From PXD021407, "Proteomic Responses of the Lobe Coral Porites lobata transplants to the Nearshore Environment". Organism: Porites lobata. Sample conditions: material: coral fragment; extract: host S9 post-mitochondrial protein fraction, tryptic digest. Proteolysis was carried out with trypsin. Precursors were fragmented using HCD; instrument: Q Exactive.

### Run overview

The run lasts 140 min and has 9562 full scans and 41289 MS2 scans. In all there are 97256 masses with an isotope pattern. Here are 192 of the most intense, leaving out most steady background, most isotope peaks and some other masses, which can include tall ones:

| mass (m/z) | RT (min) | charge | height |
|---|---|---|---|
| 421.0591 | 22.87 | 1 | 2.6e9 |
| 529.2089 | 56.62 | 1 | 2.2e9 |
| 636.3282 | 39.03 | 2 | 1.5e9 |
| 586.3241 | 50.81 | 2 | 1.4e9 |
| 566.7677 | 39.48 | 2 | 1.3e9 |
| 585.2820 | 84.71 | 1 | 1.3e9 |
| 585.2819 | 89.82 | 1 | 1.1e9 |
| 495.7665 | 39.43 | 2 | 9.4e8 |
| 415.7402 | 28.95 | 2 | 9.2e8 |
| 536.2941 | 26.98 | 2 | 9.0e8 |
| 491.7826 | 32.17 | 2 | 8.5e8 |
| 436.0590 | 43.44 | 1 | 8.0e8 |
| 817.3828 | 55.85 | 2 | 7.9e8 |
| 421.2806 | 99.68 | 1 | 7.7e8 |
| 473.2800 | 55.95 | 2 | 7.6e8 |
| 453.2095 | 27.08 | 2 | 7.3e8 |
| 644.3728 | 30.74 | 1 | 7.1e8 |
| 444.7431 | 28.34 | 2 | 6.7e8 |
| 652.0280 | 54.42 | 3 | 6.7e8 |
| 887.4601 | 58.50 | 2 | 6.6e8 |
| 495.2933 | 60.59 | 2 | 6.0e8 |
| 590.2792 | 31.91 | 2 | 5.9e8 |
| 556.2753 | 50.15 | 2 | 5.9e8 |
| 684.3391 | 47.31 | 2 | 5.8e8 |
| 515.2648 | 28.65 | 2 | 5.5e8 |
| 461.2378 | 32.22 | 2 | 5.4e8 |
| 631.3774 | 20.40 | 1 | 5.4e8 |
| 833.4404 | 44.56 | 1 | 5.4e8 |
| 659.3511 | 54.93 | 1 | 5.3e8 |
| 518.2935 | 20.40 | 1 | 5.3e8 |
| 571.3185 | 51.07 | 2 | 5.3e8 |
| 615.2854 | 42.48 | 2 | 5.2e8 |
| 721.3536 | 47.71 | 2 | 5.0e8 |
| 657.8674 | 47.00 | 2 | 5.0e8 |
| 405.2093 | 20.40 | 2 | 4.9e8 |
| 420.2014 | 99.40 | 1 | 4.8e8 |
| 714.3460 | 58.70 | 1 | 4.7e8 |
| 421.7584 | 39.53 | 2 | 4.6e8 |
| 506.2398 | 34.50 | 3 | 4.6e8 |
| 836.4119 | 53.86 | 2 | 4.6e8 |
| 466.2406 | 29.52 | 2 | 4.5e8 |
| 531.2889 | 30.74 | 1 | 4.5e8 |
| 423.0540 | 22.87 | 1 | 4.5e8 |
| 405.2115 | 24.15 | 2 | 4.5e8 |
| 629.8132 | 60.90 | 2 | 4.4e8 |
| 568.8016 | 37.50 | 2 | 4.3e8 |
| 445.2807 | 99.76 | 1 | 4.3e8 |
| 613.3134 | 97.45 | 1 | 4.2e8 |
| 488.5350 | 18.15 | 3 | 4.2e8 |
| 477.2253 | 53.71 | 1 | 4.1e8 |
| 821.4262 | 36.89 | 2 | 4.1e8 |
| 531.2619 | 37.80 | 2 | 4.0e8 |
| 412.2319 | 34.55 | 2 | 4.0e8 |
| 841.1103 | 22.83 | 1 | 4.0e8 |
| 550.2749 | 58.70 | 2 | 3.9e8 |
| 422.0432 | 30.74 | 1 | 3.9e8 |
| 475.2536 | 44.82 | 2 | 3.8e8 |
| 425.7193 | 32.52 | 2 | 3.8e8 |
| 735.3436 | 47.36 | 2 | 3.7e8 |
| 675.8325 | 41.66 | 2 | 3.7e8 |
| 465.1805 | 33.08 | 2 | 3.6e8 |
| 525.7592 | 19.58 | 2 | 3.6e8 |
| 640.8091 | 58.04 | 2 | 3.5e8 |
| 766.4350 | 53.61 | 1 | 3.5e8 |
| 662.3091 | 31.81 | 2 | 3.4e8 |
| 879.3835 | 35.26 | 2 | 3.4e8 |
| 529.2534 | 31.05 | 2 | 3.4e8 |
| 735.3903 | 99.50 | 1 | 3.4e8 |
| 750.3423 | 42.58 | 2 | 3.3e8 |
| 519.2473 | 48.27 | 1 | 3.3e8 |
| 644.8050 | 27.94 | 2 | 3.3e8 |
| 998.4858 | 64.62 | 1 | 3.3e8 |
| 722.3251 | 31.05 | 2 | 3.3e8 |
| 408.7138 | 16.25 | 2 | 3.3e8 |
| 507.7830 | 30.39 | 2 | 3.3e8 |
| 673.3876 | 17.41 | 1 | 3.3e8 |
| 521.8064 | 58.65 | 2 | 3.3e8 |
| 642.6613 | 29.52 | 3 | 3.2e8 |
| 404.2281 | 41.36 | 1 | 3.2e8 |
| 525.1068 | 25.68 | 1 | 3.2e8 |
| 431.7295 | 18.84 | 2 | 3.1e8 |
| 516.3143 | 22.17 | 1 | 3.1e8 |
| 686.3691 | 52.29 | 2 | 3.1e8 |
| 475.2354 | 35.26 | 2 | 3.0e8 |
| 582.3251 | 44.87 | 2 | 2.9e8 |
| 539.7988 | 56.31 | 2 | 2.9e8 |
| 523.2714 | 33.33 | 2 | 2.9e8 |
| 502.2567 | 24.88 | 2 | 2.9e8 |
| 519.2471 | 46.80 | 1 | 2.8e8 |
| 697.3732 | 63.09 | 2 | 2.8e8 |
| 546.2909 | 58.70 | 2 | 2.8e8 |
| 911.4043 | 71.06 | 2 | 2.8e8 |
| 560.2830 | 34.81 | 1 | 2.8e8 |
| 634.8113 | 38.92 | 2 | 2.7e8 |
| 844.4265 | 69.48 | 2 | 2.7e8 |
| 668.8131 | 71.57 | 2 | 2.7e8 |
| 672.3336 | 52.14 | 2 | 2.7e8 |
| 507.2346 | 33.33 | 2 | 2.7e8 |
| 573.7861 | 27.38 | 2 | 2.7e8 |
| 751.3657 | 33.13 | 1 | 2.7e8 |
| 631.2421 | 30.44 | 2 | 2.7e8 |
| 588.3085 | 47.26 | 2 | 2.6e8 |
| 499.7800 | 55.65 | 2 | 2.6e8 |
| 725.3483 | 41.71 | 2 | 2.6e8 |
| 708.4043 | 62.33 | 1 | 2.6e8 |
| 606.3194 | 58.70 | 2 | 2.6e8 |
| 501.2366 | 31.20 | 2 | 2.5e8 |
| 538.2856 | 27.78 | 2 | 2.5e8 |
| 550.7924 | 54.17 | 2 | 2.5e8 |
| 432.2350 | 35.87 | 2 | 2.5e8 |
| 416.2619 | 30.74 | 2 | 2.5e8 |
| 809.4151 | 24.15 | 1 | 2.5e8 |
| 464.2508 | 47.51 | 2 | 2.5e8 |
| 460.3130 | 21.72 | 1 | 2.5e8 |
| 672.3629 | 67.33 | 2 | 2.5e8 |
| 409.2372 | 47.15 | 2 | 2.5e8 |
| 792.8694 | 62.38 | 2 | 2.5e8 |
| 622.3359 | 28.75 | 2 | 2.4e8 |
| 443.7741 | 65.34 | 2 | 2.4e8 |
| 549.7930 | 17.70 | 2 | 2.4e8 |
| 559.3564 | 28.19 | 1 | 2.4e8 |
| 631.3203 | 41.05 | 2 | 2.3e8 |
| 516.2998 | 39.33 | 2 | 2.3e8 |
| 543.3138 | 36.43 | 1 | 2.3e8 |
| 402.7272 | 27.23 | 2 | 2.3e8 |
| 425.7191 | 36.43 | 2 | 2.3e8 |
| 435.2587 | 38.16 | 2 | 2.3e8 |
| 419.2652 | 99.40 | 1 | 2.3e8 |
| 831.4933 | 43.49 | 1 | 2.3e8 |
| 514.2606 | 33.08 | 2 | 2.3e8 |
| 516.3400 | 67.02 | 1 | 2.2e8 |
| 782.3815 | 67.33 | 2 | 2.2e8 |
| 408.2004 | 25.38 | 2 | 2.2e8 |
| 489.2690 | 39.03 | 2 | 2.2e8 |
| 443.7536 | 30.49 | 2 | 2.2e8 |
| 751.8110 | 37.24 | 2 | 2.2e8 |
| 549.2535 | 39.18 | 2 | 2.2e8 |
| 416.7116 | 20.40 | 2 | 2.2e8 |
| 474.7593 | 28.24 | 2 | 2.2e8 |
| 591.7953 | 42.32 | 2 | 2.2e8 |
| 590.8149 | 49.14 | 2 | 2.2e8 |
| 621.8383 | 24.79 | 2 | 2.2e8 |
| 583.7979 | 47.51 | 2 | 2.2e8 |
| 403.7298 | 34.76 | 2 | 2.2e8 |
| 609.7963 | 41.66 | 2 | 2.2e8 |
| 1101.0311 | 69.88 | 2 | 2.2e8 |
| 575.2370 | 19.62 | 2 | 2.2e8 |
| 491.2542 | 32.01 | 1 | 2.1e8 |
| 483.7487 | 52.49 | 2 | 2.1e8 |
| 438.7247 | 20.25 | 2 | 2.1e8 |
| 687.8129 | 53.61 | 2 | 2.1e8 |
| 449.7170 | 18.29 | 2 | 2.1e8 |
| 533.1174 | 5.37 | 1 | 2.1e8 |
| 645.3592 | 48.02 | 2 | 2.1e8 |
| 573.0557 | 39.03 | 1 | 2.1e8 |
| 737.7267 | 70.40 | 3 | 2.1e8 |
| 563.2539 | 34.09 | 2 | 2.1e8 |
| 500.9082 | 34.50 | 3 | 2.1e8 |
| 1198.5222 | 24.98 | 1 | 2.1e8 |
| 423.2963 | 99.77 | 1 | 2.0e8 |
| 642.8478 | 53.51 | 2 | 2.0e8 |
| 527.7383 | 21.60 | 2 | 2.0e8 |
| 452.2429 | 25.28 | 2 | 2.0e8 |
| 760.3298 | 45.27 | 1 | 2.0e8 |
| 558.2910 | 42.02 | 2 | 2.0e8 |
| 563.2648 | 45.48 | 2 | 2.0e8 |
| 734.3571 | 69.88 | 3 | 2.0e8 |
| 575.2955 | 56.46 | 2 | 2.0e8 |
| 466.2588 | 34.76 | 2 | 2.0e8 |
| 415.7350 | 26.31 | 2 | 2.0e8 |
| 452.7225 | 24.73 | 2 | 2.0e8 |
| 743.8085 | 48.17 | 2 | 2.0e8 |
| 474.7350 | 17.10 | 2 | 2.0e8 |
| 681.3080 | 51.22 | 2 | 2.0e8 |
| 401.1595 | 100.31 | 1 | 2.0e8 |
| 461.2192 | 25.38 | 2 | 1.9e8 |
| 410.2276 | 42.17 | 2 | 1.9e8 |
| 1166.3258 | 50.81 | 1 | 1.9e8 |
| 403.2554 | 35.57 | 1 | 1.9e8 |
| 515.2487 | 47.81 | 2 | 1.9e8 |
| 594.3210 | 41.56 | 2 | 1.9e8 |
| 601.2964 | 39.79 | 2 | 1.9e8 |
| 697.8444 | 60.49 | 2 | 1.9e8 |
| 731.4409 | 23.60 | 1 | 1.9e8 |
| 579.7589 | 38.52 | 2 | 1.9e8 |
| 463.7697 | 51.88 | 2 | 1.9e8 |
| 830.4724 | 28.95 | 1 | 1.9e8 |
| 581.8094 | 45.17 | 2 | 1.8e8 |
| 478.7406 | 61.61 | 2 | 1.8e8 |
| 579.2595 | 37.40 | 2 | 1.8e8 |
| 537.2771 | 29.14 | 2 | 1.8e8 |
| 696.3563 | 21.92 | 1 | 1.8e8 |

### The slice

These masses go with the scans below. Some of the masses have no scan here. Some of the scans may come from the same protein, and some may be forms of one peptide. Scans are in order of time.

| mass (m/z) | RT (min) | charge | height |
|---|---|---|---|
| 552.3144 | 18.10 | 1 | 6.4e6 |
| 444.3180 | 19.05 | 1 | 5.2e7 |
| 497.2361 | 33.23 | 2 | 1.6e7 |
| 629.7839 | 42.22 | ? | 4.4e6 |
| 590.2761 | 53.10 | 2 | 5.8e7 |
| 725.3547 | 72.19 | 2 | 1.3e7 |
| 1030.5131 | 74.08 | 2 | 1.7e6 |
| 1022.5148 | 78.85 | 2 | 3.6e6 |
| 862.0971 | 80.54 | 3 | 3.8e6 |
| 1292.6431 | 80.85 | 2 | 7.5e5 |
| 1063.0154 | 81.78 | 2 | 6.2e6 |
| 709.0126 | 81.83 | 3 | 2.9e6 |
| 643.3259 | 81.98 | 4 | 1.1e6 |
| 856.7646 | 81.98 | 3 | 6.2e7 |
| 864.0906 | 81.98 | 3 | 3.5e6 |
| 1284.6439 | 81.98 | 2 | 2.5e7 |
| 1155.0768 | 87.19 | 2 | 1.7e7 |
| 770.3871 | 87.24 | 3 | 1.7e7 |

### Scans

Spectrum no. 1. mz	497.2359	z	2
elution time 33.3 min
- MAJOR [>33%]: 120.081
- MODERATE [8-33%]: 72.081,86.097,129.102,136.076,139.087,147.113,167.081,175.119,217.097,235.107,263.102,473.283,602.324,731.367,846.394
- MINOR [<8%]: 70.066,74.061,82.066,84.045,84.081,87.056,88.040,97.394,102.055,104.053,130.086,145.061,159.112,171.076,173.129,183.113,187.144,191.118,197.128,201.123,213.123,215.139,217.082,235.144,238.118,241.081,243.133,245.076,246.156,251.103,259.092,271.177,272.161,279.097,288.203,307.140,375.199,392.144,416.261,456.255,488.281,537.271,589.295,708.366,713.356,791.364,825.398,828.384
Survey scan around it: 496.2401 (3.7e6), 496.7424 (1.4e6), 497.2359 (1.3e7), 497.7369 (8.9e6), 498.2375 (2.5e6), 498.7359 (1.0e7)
Assignment: FDEEGQLR, probability 0.99
From: phosphoenolpyruvate carboxykinase (GTP) (PLOB_00004381, A0ABN8QBF0)
Peak annotations: 175.119 is y1, 288.203 is y2, 416.261 is y3, 473.283 is y4, 602.324 is y5, 731.367 is y6, 846.394 is y7, 263.102 is b2, 392.144 is b3, 271.177 is y2-NH3, 456.255 is y4-NH3, 713.356 is y6-H2O, 828.384 is y7-H2O, 235.107 is a2, 217.082 is int. DE-CO, 241.081 is int. EE-H2O, 245.076 is int. DE, 259.092 is int. EE, 84.045 is E-H2O immonium, 86.097 is L/I immonium, 88.040 is D immonium, 102.055 is E immonium, 120.081 is F immonium

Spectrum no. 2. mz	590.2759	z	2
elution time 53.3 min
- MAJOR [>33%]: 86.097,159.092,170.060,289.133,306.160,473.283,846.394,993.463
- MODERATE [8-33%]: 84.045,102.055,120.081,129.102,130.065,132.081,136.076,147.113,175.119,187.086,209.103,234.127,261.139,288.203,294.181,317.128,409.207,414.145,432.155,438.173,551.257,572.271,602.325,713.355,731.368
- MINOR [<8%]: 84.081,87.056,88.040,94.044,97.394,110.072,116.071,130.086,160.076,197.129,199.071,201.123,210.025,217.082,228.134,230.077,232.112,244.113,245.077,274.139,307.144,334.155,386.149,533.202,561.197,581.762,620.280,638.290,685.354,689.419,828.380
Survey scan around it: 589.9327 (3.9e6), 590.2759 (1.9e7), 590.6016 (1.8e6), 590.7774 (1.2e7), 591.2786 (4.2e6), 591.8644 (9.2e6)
Relative to scan 1, the neutral mass is about 186.08 Da heavier. Recurring here: scan 1's y1, y2, y4, y5, y6 and y7.
Assignment: WFDEEGQLR, probability 0.99
From: phosphoenolpyruvate carboxykinase (GTP) (PLOB_00004381, A0ABN8QBF0)
Peak annotations: 175.119 is y1, 288.203 is y2, 473.283 is y4, 602.325 is y5, 731.368 is y6, 846.394 is y7, 993.463 is y8, 334.155 is b2, 713.355 is y6-H2O, 828.380 is y7-H2O, 306.160 is a2, 581.762 is prec-NH3++, 217.082 is int. DE-CO, 245.077 is int. DE, 84.045 is E-H2O immonium, 86.097 is L/I immonium, 88.040 is D immonium, 102.055 is E immonium, 120.081 is F immonium, 159.092 is W immonium

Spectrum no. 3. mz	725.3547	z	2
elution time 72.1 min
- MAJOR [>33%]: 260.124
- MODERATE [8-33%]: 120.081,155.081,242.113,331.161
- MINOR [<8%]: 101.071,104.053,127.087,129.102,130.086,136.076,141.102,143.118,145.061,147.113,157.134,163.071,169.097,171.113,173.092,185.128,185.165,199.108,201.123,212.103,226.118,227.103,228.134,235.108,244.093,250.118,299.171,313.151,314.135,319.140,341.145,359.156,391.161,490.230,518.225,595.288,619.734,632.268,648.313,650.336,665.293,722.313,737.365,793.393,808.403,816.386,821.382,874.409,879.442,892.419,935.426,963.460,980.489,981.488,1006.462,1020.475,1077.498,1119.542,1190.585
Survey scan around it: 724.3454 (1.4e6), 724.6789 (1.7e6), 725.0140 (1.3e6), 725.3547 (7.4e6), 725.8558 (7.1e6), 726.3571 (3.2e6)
Assignment: AINPESGFFGVAPGS, probability 0.99
From: phosphoenolpyruvate carboxykinase (GTP) (PLOB_00004381, A0ABN8QBF0)
Peak annotations: 163.071 is y2, 260.124 is y3, 331.161 is y4, 185.128 is b2, 299.171 is b3, 816.386 is b8, 963.460 is b9, 1020.475 is b10, 1119.542 is b11, 1190.585 is b12, 145.061 is y2-H2O, 242.113 is y3-H2O, 313.151 is y4-H2O, 157.134 is a2, 127.087 is int. PG-CO, 141.102 is int. AP-CO, 143.118 is int. VA-CO, 155.081 is int. PG, 169.097 is int. AP, 171.113 is int. VA, 199.108 is int. PE-CO, 212.103 is int. NP, 226.118 is int. APG, 227.103 is int. PE, 228.134 is int. IN, 314.135 is int. PES, 341.145 is int. NPE, 518.225 is int. PESGF, 665.293 is int. PESGFF, 120.081 is F immonium

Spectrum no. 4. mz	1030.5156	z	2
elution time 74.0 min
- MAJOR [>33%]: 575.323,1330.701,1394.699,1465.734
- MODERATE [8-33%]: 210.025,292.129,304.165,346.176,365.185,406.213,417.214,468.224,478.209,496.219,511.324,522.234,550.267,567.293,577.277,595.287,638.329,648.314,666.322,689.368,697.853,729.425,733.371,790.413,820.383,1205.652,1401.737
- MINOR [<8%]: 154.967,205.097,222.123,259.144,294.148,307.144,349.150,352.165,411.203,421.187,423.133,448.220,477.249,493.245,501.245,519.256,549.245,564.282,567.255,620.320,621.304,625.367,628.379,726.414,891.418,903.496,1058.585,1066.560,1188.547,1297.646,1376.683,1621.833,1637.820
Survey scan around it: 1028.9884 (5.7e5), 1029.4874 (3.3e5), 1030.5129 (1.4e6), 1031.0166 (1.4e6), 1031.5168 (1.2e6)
Assignment: SGFFGVAPGSSYLTNPIAM[Oxidation]K, probability 0.99
From: phosphoenolpyruvate carboxykinase (GTP) (PLOB_00004381, A0ABN8QBF0)
Peak annotations: 294.148 is y2, 365.185 is y3, 575.323 is y5, 689.368 is y6, 790.413 is y7, 903.496 is y8, 1066.560 is y9, 1297.646 is y12, 1394.699 is y13, 697.853 is y13++, 1465.734 is y14, 733.371 is y14++, 1621.833 is y16, 292.129 is b3, 496.219 is b5, 595.287 is b6, 666.322 is b7, 511.324 is y5-CH4SO, 625.367 is y6-CH4SO, 726.414 is y7-CH4SO, 1330.701 is y13-CH4SO, 1376.683 is y13-H2O, 1401.737 is y14-CH4SO, 421.187 is b4-H2O, 478.209 is b5-H2O, 577.277 is b6-H2O, 648.314 is b7-H2O, 468.224 is a5, 567.293 is a6, 638.329 is a7, 205.097 is int. GF, 304.165 is int. FGV, 352.165 is int. GFF

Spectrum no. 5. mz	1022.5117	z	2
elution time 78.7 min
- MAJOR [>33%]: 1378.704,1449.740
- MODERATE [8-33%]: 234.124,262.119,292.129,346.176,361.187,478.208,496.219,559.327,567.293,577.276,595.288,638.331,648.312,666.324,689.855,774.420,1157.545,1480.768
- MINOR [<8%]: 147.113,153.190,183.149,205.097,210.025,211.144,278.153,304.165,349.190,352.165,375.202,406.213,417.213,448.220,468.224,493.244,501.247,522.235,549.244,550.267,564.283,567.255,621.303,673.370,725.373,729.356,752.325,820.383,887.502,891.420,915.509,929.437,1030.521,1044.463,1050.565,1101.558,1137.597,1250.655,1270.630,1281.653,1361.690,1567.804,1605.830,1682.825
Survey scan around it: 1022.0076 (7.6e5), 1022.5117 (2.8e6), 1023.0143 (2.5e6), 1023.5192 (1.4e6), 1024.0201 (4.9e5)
Relative to scan 4, this peptide measures about 16.01 Da lighter. The peaks in common include scan 4's b3, b5, b6 and b7. Shifted by that mass: that scan's y5 to 559.327, y6 to 673.370, y7 to 774.420, y8 to 887.502, y9 to 1050.565.
Assignment: SGFFGVAPGSSYLTNPIAMK, probability 0.99
From: phosphoenolpyruvate carboxykinase (GTP) (PLOB_00004381, A0ABN8QBF0)
Peak annotations: 147.113 is y1, 278.153 is y2, 349.190 is y3, 559.327 is y5, 673.370 is y6, 774.420 is y7, 887.502 is y8, 1050.565 is y9, 1137.597 is y10, 1281.653 is y12, 1378.704 is y13, 689.855 is y13++, 1449.740 is y14, 725.373 is y14++, 1605.830 is y16, 292.129 is b3, 496.219 is b5, 595.288 is b6, 666.324 is b7, 478.208 is b5-H2O, 577.276 is b6-H2O, 648.312 is b7-H2O, 468.224 is a5, 567.293 is a6, 638.331 is a7, 183.149 is int. PI-CO, 205.097 is int. GF, 211.144 is int. PI, 304.165 is int. FGV, 352.165 is int. GFF, 375.202 is int. FGVA

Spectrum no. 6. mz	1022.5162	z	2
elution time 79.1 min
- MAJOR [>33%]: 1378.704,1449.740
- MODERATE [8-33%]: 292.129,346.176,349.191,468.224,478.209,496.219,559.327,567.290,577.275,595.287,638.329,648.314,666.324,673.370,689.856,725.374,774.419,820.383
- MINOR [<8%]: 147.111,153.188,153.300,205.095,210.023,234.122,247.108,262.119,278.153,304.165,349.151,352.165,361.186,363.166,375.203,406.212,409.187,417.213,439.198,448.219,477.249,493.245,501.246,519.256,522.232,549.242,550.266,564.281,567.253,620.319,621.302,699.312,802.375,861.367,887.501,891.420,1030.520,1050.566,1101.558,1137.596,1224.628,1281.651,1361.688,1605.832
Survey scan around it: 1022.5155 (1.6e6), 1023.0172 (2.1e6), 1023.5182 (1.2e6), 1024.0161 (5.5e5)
The same precursor as scan 5 and at about the same time. The peaks in common include scan 5's y9, y10, y12, y13, y13++, y14, y14++ and y16.
Assignment: SGFFGVAPGSSYLTNPIAMK, probability 0.99
From: phosphoenolpyruvate carboxykinase (GTP) (PLOB_00004381, A0ABN8QBF0)
Peak annotations: 147.111 is y1, 278.153 is y2, 349.191 is y3, 559.327 is y5, 673.370 is y6, 774.419 is y7, 887.501 is y8, 1050.566 is y9, 1137.596 is y10, 1224.628 is y11, 1281.651 is y12, 1378.704 is y13, 689.856 is y13++, 1449.740 is y14, 725.374 is y14++, 1605.832 is y16, 292.129 is b3, 439.198 is b4, 496.219 is b5, 595.287 is b6, 666.324 is b7, 1361.688 is y13-NH3, 478.209 is b5-H2O, 577.275 is b6-H2O, 648.314 is b7-H2O, 468.224 is a5, 567.290 is a6, 638.329 is a7, 205.095 is int. GF, 304.165 is int. FGV, 352.165 is int. GFF, 375.203 is int. FGVA, 409.187 is int. GFFG

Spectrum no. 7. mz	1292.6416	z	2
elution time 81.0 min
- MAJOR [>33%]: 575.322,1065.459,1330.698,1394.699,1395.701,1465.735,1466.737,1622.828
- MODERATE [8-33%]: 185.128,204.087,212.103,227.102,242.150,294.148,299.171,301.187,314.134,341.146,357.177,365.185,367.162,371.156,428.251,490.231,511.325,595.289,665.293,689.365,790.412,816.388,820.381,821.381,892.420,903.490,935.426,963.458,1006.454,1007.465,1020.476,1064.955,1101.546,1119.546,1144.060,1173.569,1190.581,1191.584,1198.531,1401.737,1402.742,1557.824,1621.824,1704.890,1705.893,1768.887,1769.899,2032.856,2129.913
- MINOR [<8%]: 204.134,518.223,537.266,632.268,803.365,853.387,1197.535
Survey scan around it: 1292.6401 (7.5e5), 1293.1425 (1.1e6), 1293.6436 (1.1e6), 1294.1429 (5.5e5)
Against scan 4, this peptide measures about 524.25 Da heavier. The peaks in common include that scan's y3, y5, y6, y7, y8, y13, y14 and y16. Shifted by that mass: scan 4's b3 to 816.388 (b8 here), b5 to 1020.476 (b10 here), b6 to 1119.546 (b11 here), b7 to 1190.581 (b12 here).
Assignment: AINPESGFFGVAPGSSYLTNPIAM[Oxidation]K, probability 0.99
From: phosphoenolpyruvate carboxykinase (GTP) (PLOB_00004381, A0ABN8QBF0)
Peak annotations: 294.148 is y2, 365.185 is y3, 575.322 is y5, 689.365 is y6, 790.412 is y7, 903.490 is y8, 1394.699 is y13, 1465.735 is y14, 1621.824 is y16, 1768.887 is y17, 185.128 is b2, 299.171 is b3, 816.388 is b8, 963.458 is b9, 1020.476 is b10, 1119.546 is b11, 1190.581 is b12, 301.187 is y3-CH4SO, 511.325 is y5-CH4SO, 1330.698 is y13-CH4SO, 1401.737 is y14-CH4SO, 1557.824 is y16-CH4SO, 1704.890 is y17-CH4SO, 1191.584 is y23-H2O++, 314.134 is int. PES, 341.146 is int. NPE, 371.156 is int. PESG, 518.223 is int. PESGF, 665.293 is int. PESGFF, 1395.701 is y13 M+1, 1402.742 is y14-CH4SO M+1, 1466.737 is y14 M+1, 1622.828 is y16 M+1, 1705.893 is y17-CH4SO M+1, 1769.899 is y17 M+1

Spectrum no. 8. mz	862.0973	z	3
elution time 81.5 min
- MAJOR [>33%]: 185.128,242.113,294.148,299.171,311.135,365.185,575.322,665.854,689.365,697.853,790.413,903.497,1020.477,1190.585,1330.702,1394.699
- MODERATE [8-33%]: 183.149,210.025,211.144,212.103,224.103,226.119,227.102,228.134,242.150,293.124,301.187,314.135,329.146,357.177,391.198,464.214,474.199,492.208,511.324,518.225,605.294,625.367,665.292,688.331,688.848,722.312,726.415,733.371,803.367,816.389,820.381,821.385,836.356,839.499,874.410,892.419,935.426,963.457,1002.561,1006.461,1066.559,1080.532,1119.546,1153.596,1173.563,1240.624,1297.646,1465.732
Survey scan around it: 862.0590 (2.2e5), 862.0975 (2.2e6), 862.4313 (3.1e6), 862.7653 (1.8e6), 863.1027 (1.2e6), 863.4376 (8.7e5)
The same neutral mass as scan 7, at another charge and at about the same time. Shared peaks include that scan's y2, y3, y5, y6, y7, y8, y13 and y14.
Assignment: AINPESGFFGVAPGSSYLTNPIAM[Oxidation]K, probability 0.99
From: phosphoenolpyruvate carboxykinase (GTP) (PLOB_00004381, A0ABN8QBF0)
Peak annotations: 294.148 is y2, 365.185 is y3, 575.322 is y5, 689.365 is y6, 790.413 is y7, 903.497 is y8, 1066.559 is y9, 1153.596 is y10, 1240.624 is y11, 1297.646 is y12, 1394.699 is y13, 697.853 is y13++, 1465.732 is y14, 733.371 is y14++, 185.128 is b2, 299.171 is b3, 816.389 is b8, 963.457 is b9, 1020.477 is b10, 1119.546 is b11, 1190.585 is b12, 301.187 is y3-CH4SO, 511.324 is y5-CH4SO, 625.367 is y6-CH4SO, 726.415 is y7-CH4SO, 839.499 is y8-CH4SO, 1002.561 is y9-CH4SO, 1330.702 is y13-CH4SO, 665.854 is y13-CH4SO++, 688.848 is y13-H2O++, 1173.563 is b12-NH3, 183.149 is int. PI-CO, 211.144 is int. PI, 212.103 is int. NP, 224.103 is int. PGS-H2O, 226.119 is int. APG, 227.102 is int. PE, 228.134 is int. IN, 242.113 is int. PGS, 314.135 is int. PES, 329.146 is int. PGSS, 492.208 is int. PGSSY, 518.225 is int. PESGF, 605.294 is int. PGSSYL, 665.292 is int. PESGFF

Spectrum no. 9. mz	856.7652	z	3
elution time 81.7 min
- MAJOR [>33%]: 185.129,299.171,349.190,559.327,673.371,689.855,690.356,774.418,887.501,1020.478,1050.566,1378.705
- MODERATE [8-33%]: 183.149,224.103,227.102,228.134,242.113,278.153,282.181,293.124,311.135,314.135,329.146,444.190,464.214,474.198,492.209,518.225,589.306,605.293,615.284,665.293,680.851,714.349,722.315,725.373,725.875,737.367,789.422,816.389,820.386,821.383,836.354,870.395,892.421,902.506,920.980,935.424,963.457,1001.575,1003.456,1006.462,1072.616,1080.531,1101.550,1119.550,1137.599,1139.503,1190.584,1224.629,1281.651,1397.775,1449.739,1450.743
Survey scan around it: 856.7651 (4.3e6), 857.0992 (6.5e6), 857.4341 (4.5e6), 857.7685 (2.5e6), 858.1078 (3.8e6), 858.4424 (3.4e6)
Against scan 7, this peptide measures about 15.99 Da lighter. The peaks in common include that scan's b2, b3, b8, b9, b10, b11 and b12. Shifted by that mass: that scan's y2 to 278.153, y3 to 349.190, y5 to 559.327, y6 to 673.371, y7 to 774.418.
Assignment: AINPESGFFGVAPGSSYLTNPIAMK, probability 0.99
From: phosphoenolpyruvate carboxykinase (GTP) (PLOB_00004381, A0ABN8QBF0)
Peak annotations: 278.153 is y2, 349.190 is y3, 559.327 is y5, 673.371 is y6, 774.418 is y7, 887.501 is y8, 1050.566 is y9, 1137.599 is y10, 1224.629 is y11, 1281.651 is y12, 1378.705 is y13, 689.855 is y13++, 1449.739 is y14, 725.373 is y14++, 185.129 is b2, 299.171 is b3, 816.389 is b8, 963.457 is b9, 1020.478 is b10, 1119.550 is b11, 1190.584 is b12, 680.851 is y13-H2O++, 1003.456 is b10-NH3, 224.103 is int. PGS-H2O, 227.102 is int. PE, 228.134 is int. IN, 242.113 is int. PGS, 282.181 is int. PIA, 314.135 is int. PES, 329.146 is int. PGSS, 492.209 is int. PGSSY, 518.225 is int. PESGF, 605.293 is int. PGSSYL, 665.293 is int. PESGFF, 690.356 is y13++ M+1, 725.875 is y14++ M+1, 1450.743 is y14 M+1

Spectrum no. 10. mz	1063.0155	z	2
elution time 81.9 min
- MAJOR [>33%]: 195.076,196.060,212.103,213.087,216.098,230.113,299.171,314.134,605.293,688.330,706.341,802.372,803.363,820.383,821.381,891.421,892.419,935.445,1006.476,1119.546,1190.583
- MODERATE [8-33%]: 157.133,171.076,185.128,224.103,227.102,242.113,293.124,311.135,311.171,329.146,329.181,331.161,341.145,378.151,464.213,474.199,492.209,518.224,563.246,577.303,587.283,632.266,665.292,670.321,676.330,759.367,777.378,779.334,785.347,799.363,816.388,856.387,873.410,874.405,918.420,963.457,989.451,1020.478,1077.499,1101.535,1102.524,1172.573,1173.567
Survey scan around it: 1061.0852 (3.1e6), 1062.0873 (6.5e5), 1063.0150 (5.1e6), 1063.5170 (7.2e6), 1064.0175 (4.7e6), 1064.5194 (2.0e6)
Against scan 9, the neutral mass is about 443.26 Da lighter. Recurring here: scan 9's b2, b3, b8, b9, b10, b11 and b12. Moved by the same mass: that scan's y6 to 230.113 (y2 here), y7 to 331.161 (y3 here), y13 to 935.445 (y9 here), y14 to 1006.476 (y10 here).
Assignment: AINPESGFFGVAPGSSYLTNP, probability 0.90
From: phosphoenolpyruvate carboxykinase (GTP) (PLOB_00004381, A0ABN8QBF0)
Peak annotations: 230.113 is y2, 331.161 is y3, 935.445 is y9, 1006.476 is y10, 185.128 is b2, 299.171 is b3, 816.388 is b8, 963.457 is b9, 1020.478 is b10, 1119.546 is b11, 1190.583 is b12, 212.103 is y2-H2O, 213.087 is y2-NH3, 314.134 is y3-NH3, 676.330 is y6-H2O, 820.383 is y8-H2O, 918.420 is y9-NH3, 989.451 is y10-NH3, 799.363 is b8-NH3, 1101.535 is b11-H2O, 1102.524 is b11-NH3, 1172.573 is b12-H2O, 1173.567 is b12-NH3, 157.133 is a2, 216.098 is int. TN, 224.103 is int. PGS-H2O, 227.102 is int. PE, 242.113 is int. PGS, 311.171 is int. LTN-H2O, 329.146 is int. PGSS, 329.181 is int. LTN, 341.145 is int. NPE, 492.209 is int. PGSSY, 518.224 is int. PESGF, 605.293 is int. PGSSYL, 665.292 is int. PESGFF

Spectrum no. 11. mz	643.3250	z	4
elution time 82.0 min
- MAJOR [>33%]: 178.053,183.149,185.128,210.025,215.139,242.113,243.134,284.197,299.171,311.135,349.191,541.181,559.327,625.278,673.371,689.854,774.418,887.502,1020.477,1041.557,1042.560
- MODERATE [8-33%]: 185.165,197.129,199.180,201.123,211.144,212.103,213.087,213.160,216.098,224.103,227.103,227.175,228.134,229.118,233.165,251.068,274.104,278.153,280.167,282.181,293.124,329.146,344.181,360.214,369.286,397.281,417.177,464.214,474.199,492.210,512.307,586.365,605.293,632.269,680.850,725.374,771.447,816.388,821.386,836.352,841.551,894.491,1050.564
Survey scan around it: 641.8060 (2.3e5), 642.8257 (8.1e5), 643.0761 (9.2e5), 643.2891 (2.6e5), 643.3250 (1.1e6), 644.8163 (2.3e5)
Assignment: AINPESGFFGVAPGSSYLTNPIAMK selected as M+2, probability 0.99
From: phosphoenolpyruvate carboxykinase (GTP) (PLOB_00004381, A0ABN8QBF0)
Peak annotations: 278.153 is y2, 349.191 is y3, 559.327 is y5, 280.167 is y5++, 673.371 is y6, 774.418 is y7, 887.502 is y8, 1050.564 is y9, 689.854 is y13++, 725.374 is y14++, 185.128 is b2, 299.171 is b3, 816.388 is b8, 1020.477 is b10, 680.850 is y13-H2O++, 224.103 is int. PGS-H2O, 228.134 is int. GVA, 242.113 is int. PGS, 274.104 is int. ESG, 282.181 is int. PIA, 329.146 is int. PGSS, 492.210 is int. PGSSY, 605.293 is int. PGSSYL

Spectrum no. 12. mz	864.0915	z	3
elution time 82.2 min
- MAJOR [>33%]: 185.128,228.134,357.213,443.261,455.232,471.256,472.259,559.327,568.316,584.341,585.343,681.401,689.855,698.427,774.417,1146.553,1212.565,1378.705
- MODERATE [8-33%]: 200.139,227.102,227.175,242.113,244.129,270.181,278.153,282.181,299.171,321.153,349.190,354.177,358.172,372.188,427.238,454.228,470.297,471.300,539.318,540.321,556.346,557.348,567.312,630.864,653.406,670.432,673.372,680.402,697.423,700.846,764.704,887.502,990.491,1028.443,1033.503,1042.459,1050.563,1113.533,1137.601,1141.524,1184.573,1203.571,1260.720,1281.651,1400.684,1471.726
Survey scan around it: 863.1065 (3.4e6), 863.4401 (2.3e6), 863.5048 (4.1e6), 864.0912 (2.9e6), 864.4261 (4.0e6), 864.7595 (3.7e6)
Against scan 9, this peptide measures about 21.98 Da heavier. Recurring here: that scan's y6, y7, y8, y9, y10, y12, y13 and y13++. Moved by the same mass: scan 9's b10 to 1042.459, b11 to 1141.524, b12 to 1212.565.
Assignment: AINPESGFFGVAPGSSYLTNPIAMK and a sodium ion in place of a proton (+21.982 Da), position not fixed by the fragments, probability 0.90
From: phosphoenolpyruvate carboxykinase (GTP) (PLOB_00004381, A0ABN8QBF0)
Peak annotations: 278.153 is y2, 349.190 is y3, 559.327 is y5, 673.372 is y6, 774.417 is y7, 887.502 is y8, 1050.563 is y9, 1137.601 is y10, 1281.651 is y12, 1378.705 is y13, 689.855 is y13++, 1146.553 is y22++, 764.704 is y22+++, 1203.571 is y23++, 185.128 is b2, 299.171 is b3, 1042.459 is b10, 1141.524 is b11, 1212.565 is b12, 1113.533 is a11, 1184.573 is a12, 228.134 is int. GVA, 242.113 is int. PGS, 282.181 is int. PIA

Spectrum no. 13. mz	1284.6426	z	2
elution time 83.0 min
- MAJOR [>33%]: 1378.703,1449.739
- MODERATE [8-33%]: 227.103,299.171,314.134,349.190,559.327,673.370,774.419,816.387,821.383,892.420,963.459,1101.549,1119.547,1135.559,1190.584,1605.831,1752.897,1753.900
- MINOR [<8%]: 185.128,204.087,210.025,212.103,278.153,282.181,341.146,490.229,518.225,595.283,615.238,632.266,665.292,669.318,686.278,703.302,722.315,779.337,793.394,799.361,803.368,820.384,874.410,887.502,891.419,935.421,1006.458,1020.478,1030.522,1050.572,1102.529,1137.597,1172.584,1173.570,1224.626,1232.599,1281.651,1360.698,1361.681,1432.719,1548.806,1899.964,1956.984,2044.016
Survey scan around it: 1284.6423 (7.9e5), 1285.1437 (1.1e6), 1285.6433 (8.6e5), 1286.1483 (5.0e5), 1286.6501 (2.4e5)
The same neutral mass as scan 9, at another charge. Shared peaks include that scan's y7, y8, y9, y10, y11, y12, y13 and y14.
Assignment: AINPESGFFGVAPGSSYLTNPIAMK, probability 0.99
From: phosphoenolpyruvate carboxykinase (GTP) (PLOB_00004381, A0ABN8QBF0)
Peak annotations: 278.153 is y2, 349.190 is y3, 559.327 is y5, 673.370 is y6, 774.419 is y7, 887.502 is y8, 1050.572 is y9, 1137.597 is y10, 1224.626 is y11, 1281.651 is y12, 1378.703 is y13, 1449.739 is y14, 1548.806 is y15, 1605.831 is y16, 1752.897 is y17, 1899.964 is y18, 1956.984 is y19, 2044.016 is y20, 1135.559 is y22++, 185.128 is b2, 299.171 is b3, 669.318 is b7, 816.387 is b8, 963.459 is b9, 1020.478 is b10, 1119.547 is b11, 1190.584 is b12, 1360.698 is y13-H2O, 1361.681 is y13-NH3, 1432.719 is y14-NH3, 799.361 is b8-NH3, 1102.529 is b11-NH3, 212.103 is int. NP, 227.103 is int. PE, 282.181 is int. PIA, 314.134 is int. PES, 341.146 is int. NPE, 518.225 is int. PESGF, 665.292 is int. PESGFF, 1753.900 is y17 M+1

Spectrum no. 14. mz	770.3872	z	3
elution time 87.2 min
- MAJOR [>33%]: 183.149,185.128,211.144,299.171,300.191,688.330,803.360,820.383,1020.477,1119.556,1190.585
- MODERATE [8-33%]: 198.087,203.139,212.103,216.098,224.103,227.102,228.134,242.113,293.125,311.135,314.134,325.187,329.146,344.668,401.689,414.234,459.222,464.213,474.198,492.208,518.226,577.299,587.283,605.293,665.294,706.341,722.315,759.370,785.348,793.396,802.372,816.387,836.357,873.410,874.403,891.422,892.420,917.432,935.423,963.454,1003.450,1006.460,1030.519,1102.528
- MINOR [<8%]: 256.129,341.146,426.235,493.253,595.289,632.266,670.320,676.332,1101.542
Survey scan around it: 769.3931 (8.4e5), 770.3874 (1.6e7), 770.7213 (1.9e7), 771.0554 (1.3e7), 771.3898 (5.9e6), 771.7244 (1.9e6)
Compared with scan 10, this peptide measures about 184.12 Da heavier. Shared peaks include scan 10's b2, b3, b8, b9, b10, b11 and b12. Shifted by that mass: scan 10's y2 to 414.234 (y4 here).
Assignment: AINPESGFFGVAPGSSYLTNPIA, probability 0.90
From: phosphoenolpyruvate carboxykinase (GTP) (PLOB_00004381, A0ABN8QBF0)
Peak annotations: 203.139 is y2, 300.191 is y3, 414.234 is y4, 185.128 is b2, 299.171 is b3, 816.387 is b8, 963.454 is b9, 1020.477 is b10, 1119.556 is b11, 1190.585 is b12, 1003.450 is b10-NH3, 1101.542 is b11-H2O, 1102.528 is b11-NH3, 224.103 is int. PGS-H2O, 228.134 is int. GVA, 242.113 is int. PGS, 314.134 is int. PES, 325.187 is int. INP, 329.146 is int. PGSS, 341.146 is int. NPE, 426.235 is int. LTNP, 492.208 is int. PGSSY, 518.226 is int. PESGF, 605.293 is int. PGSSYL, 665.294 is int. PESGFF

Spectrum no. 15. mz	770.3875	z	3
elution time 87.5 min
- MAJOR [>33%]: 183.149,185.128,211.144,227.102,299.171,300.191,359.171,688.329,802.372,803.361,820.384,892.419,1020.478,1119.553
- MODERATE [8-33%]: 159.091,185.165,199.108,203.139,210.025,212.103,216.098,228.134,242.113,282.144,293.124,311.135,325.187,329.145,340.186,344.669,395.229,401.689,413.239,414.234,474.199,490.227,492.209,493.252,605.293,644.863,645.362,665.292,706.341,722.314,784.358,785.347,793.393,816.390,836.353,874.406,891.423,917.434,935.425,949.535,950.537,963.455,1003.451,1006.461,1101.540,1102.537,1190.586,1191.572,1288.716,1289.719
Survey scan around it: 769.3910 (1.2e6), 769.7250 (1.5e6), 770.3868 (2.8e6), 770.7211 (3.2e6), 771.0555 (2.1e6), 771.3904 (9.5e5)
The same precursor as scan 14 and at about the same time. The peaks in common include scan 14's b8, b9, b10, b11, b12, y2, y3 and y4.
Assignment: AINPESGFFGVAPGSSYLTNPIA, probability 0.90
From: phosphoenolpyruvate carboxykinase (GTP) (PLOB_00004381, A0ABN8QBF0)
Peak annotations: 203.139 is y2, 300.191 is y3, 414.234 is y4, 185.128 is b2, 299.171 is b3, 816.390 is b8, 963.455 is b9, 1020.478 is b10, 1119.553 is b11, 1190.586 is b12, 282.144 is b3-NH3, 1003.451 is b10-NH3, 1101.540 is b11-H2O, 228.134 is int. GVA, 242.113 is int. PGS, 325.187 is int. INP, 329.145 is int. PGSS, 492.209 is int. PGSSY, 605.293 is int. PGSSYL, 665.292 is int. PESGFF, 1102.537 is b11-H2O M+1

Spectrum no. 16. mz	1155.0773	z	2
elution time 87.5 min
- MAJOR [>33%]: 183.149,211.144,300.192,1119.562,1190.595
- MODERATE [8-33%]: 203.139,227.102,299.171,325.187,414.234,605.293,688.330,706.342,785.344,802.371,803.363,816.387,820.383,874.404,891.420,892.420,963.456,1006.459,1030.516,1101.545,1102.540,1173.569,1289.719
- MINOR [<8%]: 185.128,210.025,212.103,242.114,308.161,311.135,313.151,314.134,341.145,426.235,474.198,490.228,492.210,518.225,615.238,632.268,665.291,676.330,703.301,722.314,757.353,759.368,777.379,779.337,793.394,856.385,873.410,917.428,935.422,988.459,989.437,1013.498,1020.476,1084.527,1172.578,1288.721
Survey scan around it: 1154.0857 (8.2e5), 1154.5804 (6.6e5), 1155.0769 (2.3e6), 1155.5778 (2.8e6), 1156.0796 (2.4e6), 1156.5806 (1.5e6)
The same neutral mass as scan 14, at another charge and at about the same time. Recurring here: that scan's b2, b3, b8, b9, b10, y2, y3 and y4.
Assignment: AINPESGFFGVAPGSSYLTNPIA, probability 0.85
From: phosphoenolpyruvate carboxykinase (GTP) (PLOB_00004381, A0ABN8QBF0)
Peak annotations: 203.139 is y2, 300.192 is y3, 414.234 is y4, 185.128 is b2, 299.171 is b3, 816.387 is b8, 963.456 is b9, 1020.476 is b10, 1101.545 is b11-H2O, 1172.578 is b12-H2O, 183.149 is int. PI-CO, 211.144 is int. PI, 212.103 is int. NP, 227.102 is int. PE, 242.114 is int. PGS, 313.151 is int. TNP, 314.134 is int. PES, 325.187 is int. INP, 341.145 is int. NPE, 426.235 is int. LTNP, 492.210 is int. PGSSY, 518.225 is int. PESGF, 605.293 is int. PGSSYL, 665.291 is int. PESGFF, 1102.540 is b11-H2O M+1

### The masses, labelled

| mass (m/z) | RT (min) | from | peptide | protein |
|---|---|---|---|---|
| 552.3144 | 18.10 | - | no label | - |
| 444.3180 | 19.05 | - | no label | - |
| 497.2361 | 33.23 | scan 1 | FDEEGQLR | phosphoenolpyruvate carboxykinase (GTP) (A0ABN8QBF0) |
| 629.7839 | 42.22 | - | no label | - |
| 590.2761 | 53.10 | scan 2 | WFDEEGQLR | phosphoenolpyruvate carboxykinase (GTP) (A0ABN8QBF0) |
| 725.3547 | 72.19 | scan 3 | AINPESGFFGVAPGS | phosphoenolpyruvate carboxykinase (GTP) (A0ABN8QBF0) |
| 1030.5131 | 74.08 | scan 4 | SGFFGVAPGSSYLTNPIAM[Oxidation]K | phosphoenolpyruvate carboxykinase (GTP) (A0ABN8QBF0) |
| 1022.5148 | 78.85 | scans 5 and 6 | SGFFGVAPGSSYLTNPIAMK | phosphoenolpyruvate carboxykinase (GTP) (A0ABN8QBF0) |
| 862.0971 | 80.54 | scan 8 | AINPESGFFGVAPGSSYLTNPIAM[Oxidation]K | phosphoenolpyruvate carboxykinase (GTP) (A0ABN8QBF0) |
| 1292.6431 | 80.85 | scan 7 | AINPESGFFGVAPGSSYLTNPIAM[Oxidation]K | phosphoenolpyruvate carboxykinase (GTP) (A0ABN8QBF0) |
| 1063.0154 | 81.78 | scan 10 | AINPESGFFGVAPGSSYLTNP | phosphoenolpyruvate carboxykinase (GTP) (A0ABN8QBF0) |
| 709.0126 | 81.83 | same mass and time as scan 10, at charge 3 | AINPESGFFGVAPGSSYLTNP | phosphoenolpyruvate carboxykinase (GTP) (A0ABN8QBF0) |
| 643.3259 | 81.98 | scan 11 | AINPESGFFGVAPGSSYLTNPIAMK selected as M+2 | phosphoenolpyruvate carboxykinase (GTP) (A0ABN8QBF0) |
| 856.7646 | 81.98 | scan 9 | AINPESGFFGVAPGSSYLTNPIAMK | phosphoenolpyruvate carboxykinase (GTP) (A0ABN8QBF0) |
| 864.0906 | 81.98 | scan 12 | AINPESGFFGVAPGSSYLTNPIAMK and a sodium ion in place of a proton (+21.982 Da), position not fixed by the fragments | phosphoenolpyruvate carboxykinase (GTP) (A0ABN8QBF0) |
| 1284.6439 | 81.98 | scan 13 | AINPESGFFGVAPGSSYLTNPIAMK | phosphoenolpyruvate carboxykinase (GTP) (A0ABN8QBF0) |
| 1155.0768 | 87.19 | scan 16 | AINPESGFFGVAPGSSYLTNPIA | phosphoenolpyruvate carboxykinase (GTP) (A0ABN8QBF0) |
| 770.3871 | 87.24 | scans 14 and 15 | AINPESGFFGVAPGSSYLTNPIA | phosphoenolpyruvate carboxykinase (GTP) (A0ABN8QBF0) |

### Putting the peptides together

- Scans 1, 2, 3, 4, 5, 6, 7, 8, 9, 10, 11, 12, 13, 14, 15 and 16: 7 peptides of phosphoenolpyruvate carboxykinase (GTP) (PLOB_00004381, A0ABN8QBF0). These scans cover residues 312-345 of its 626 residues.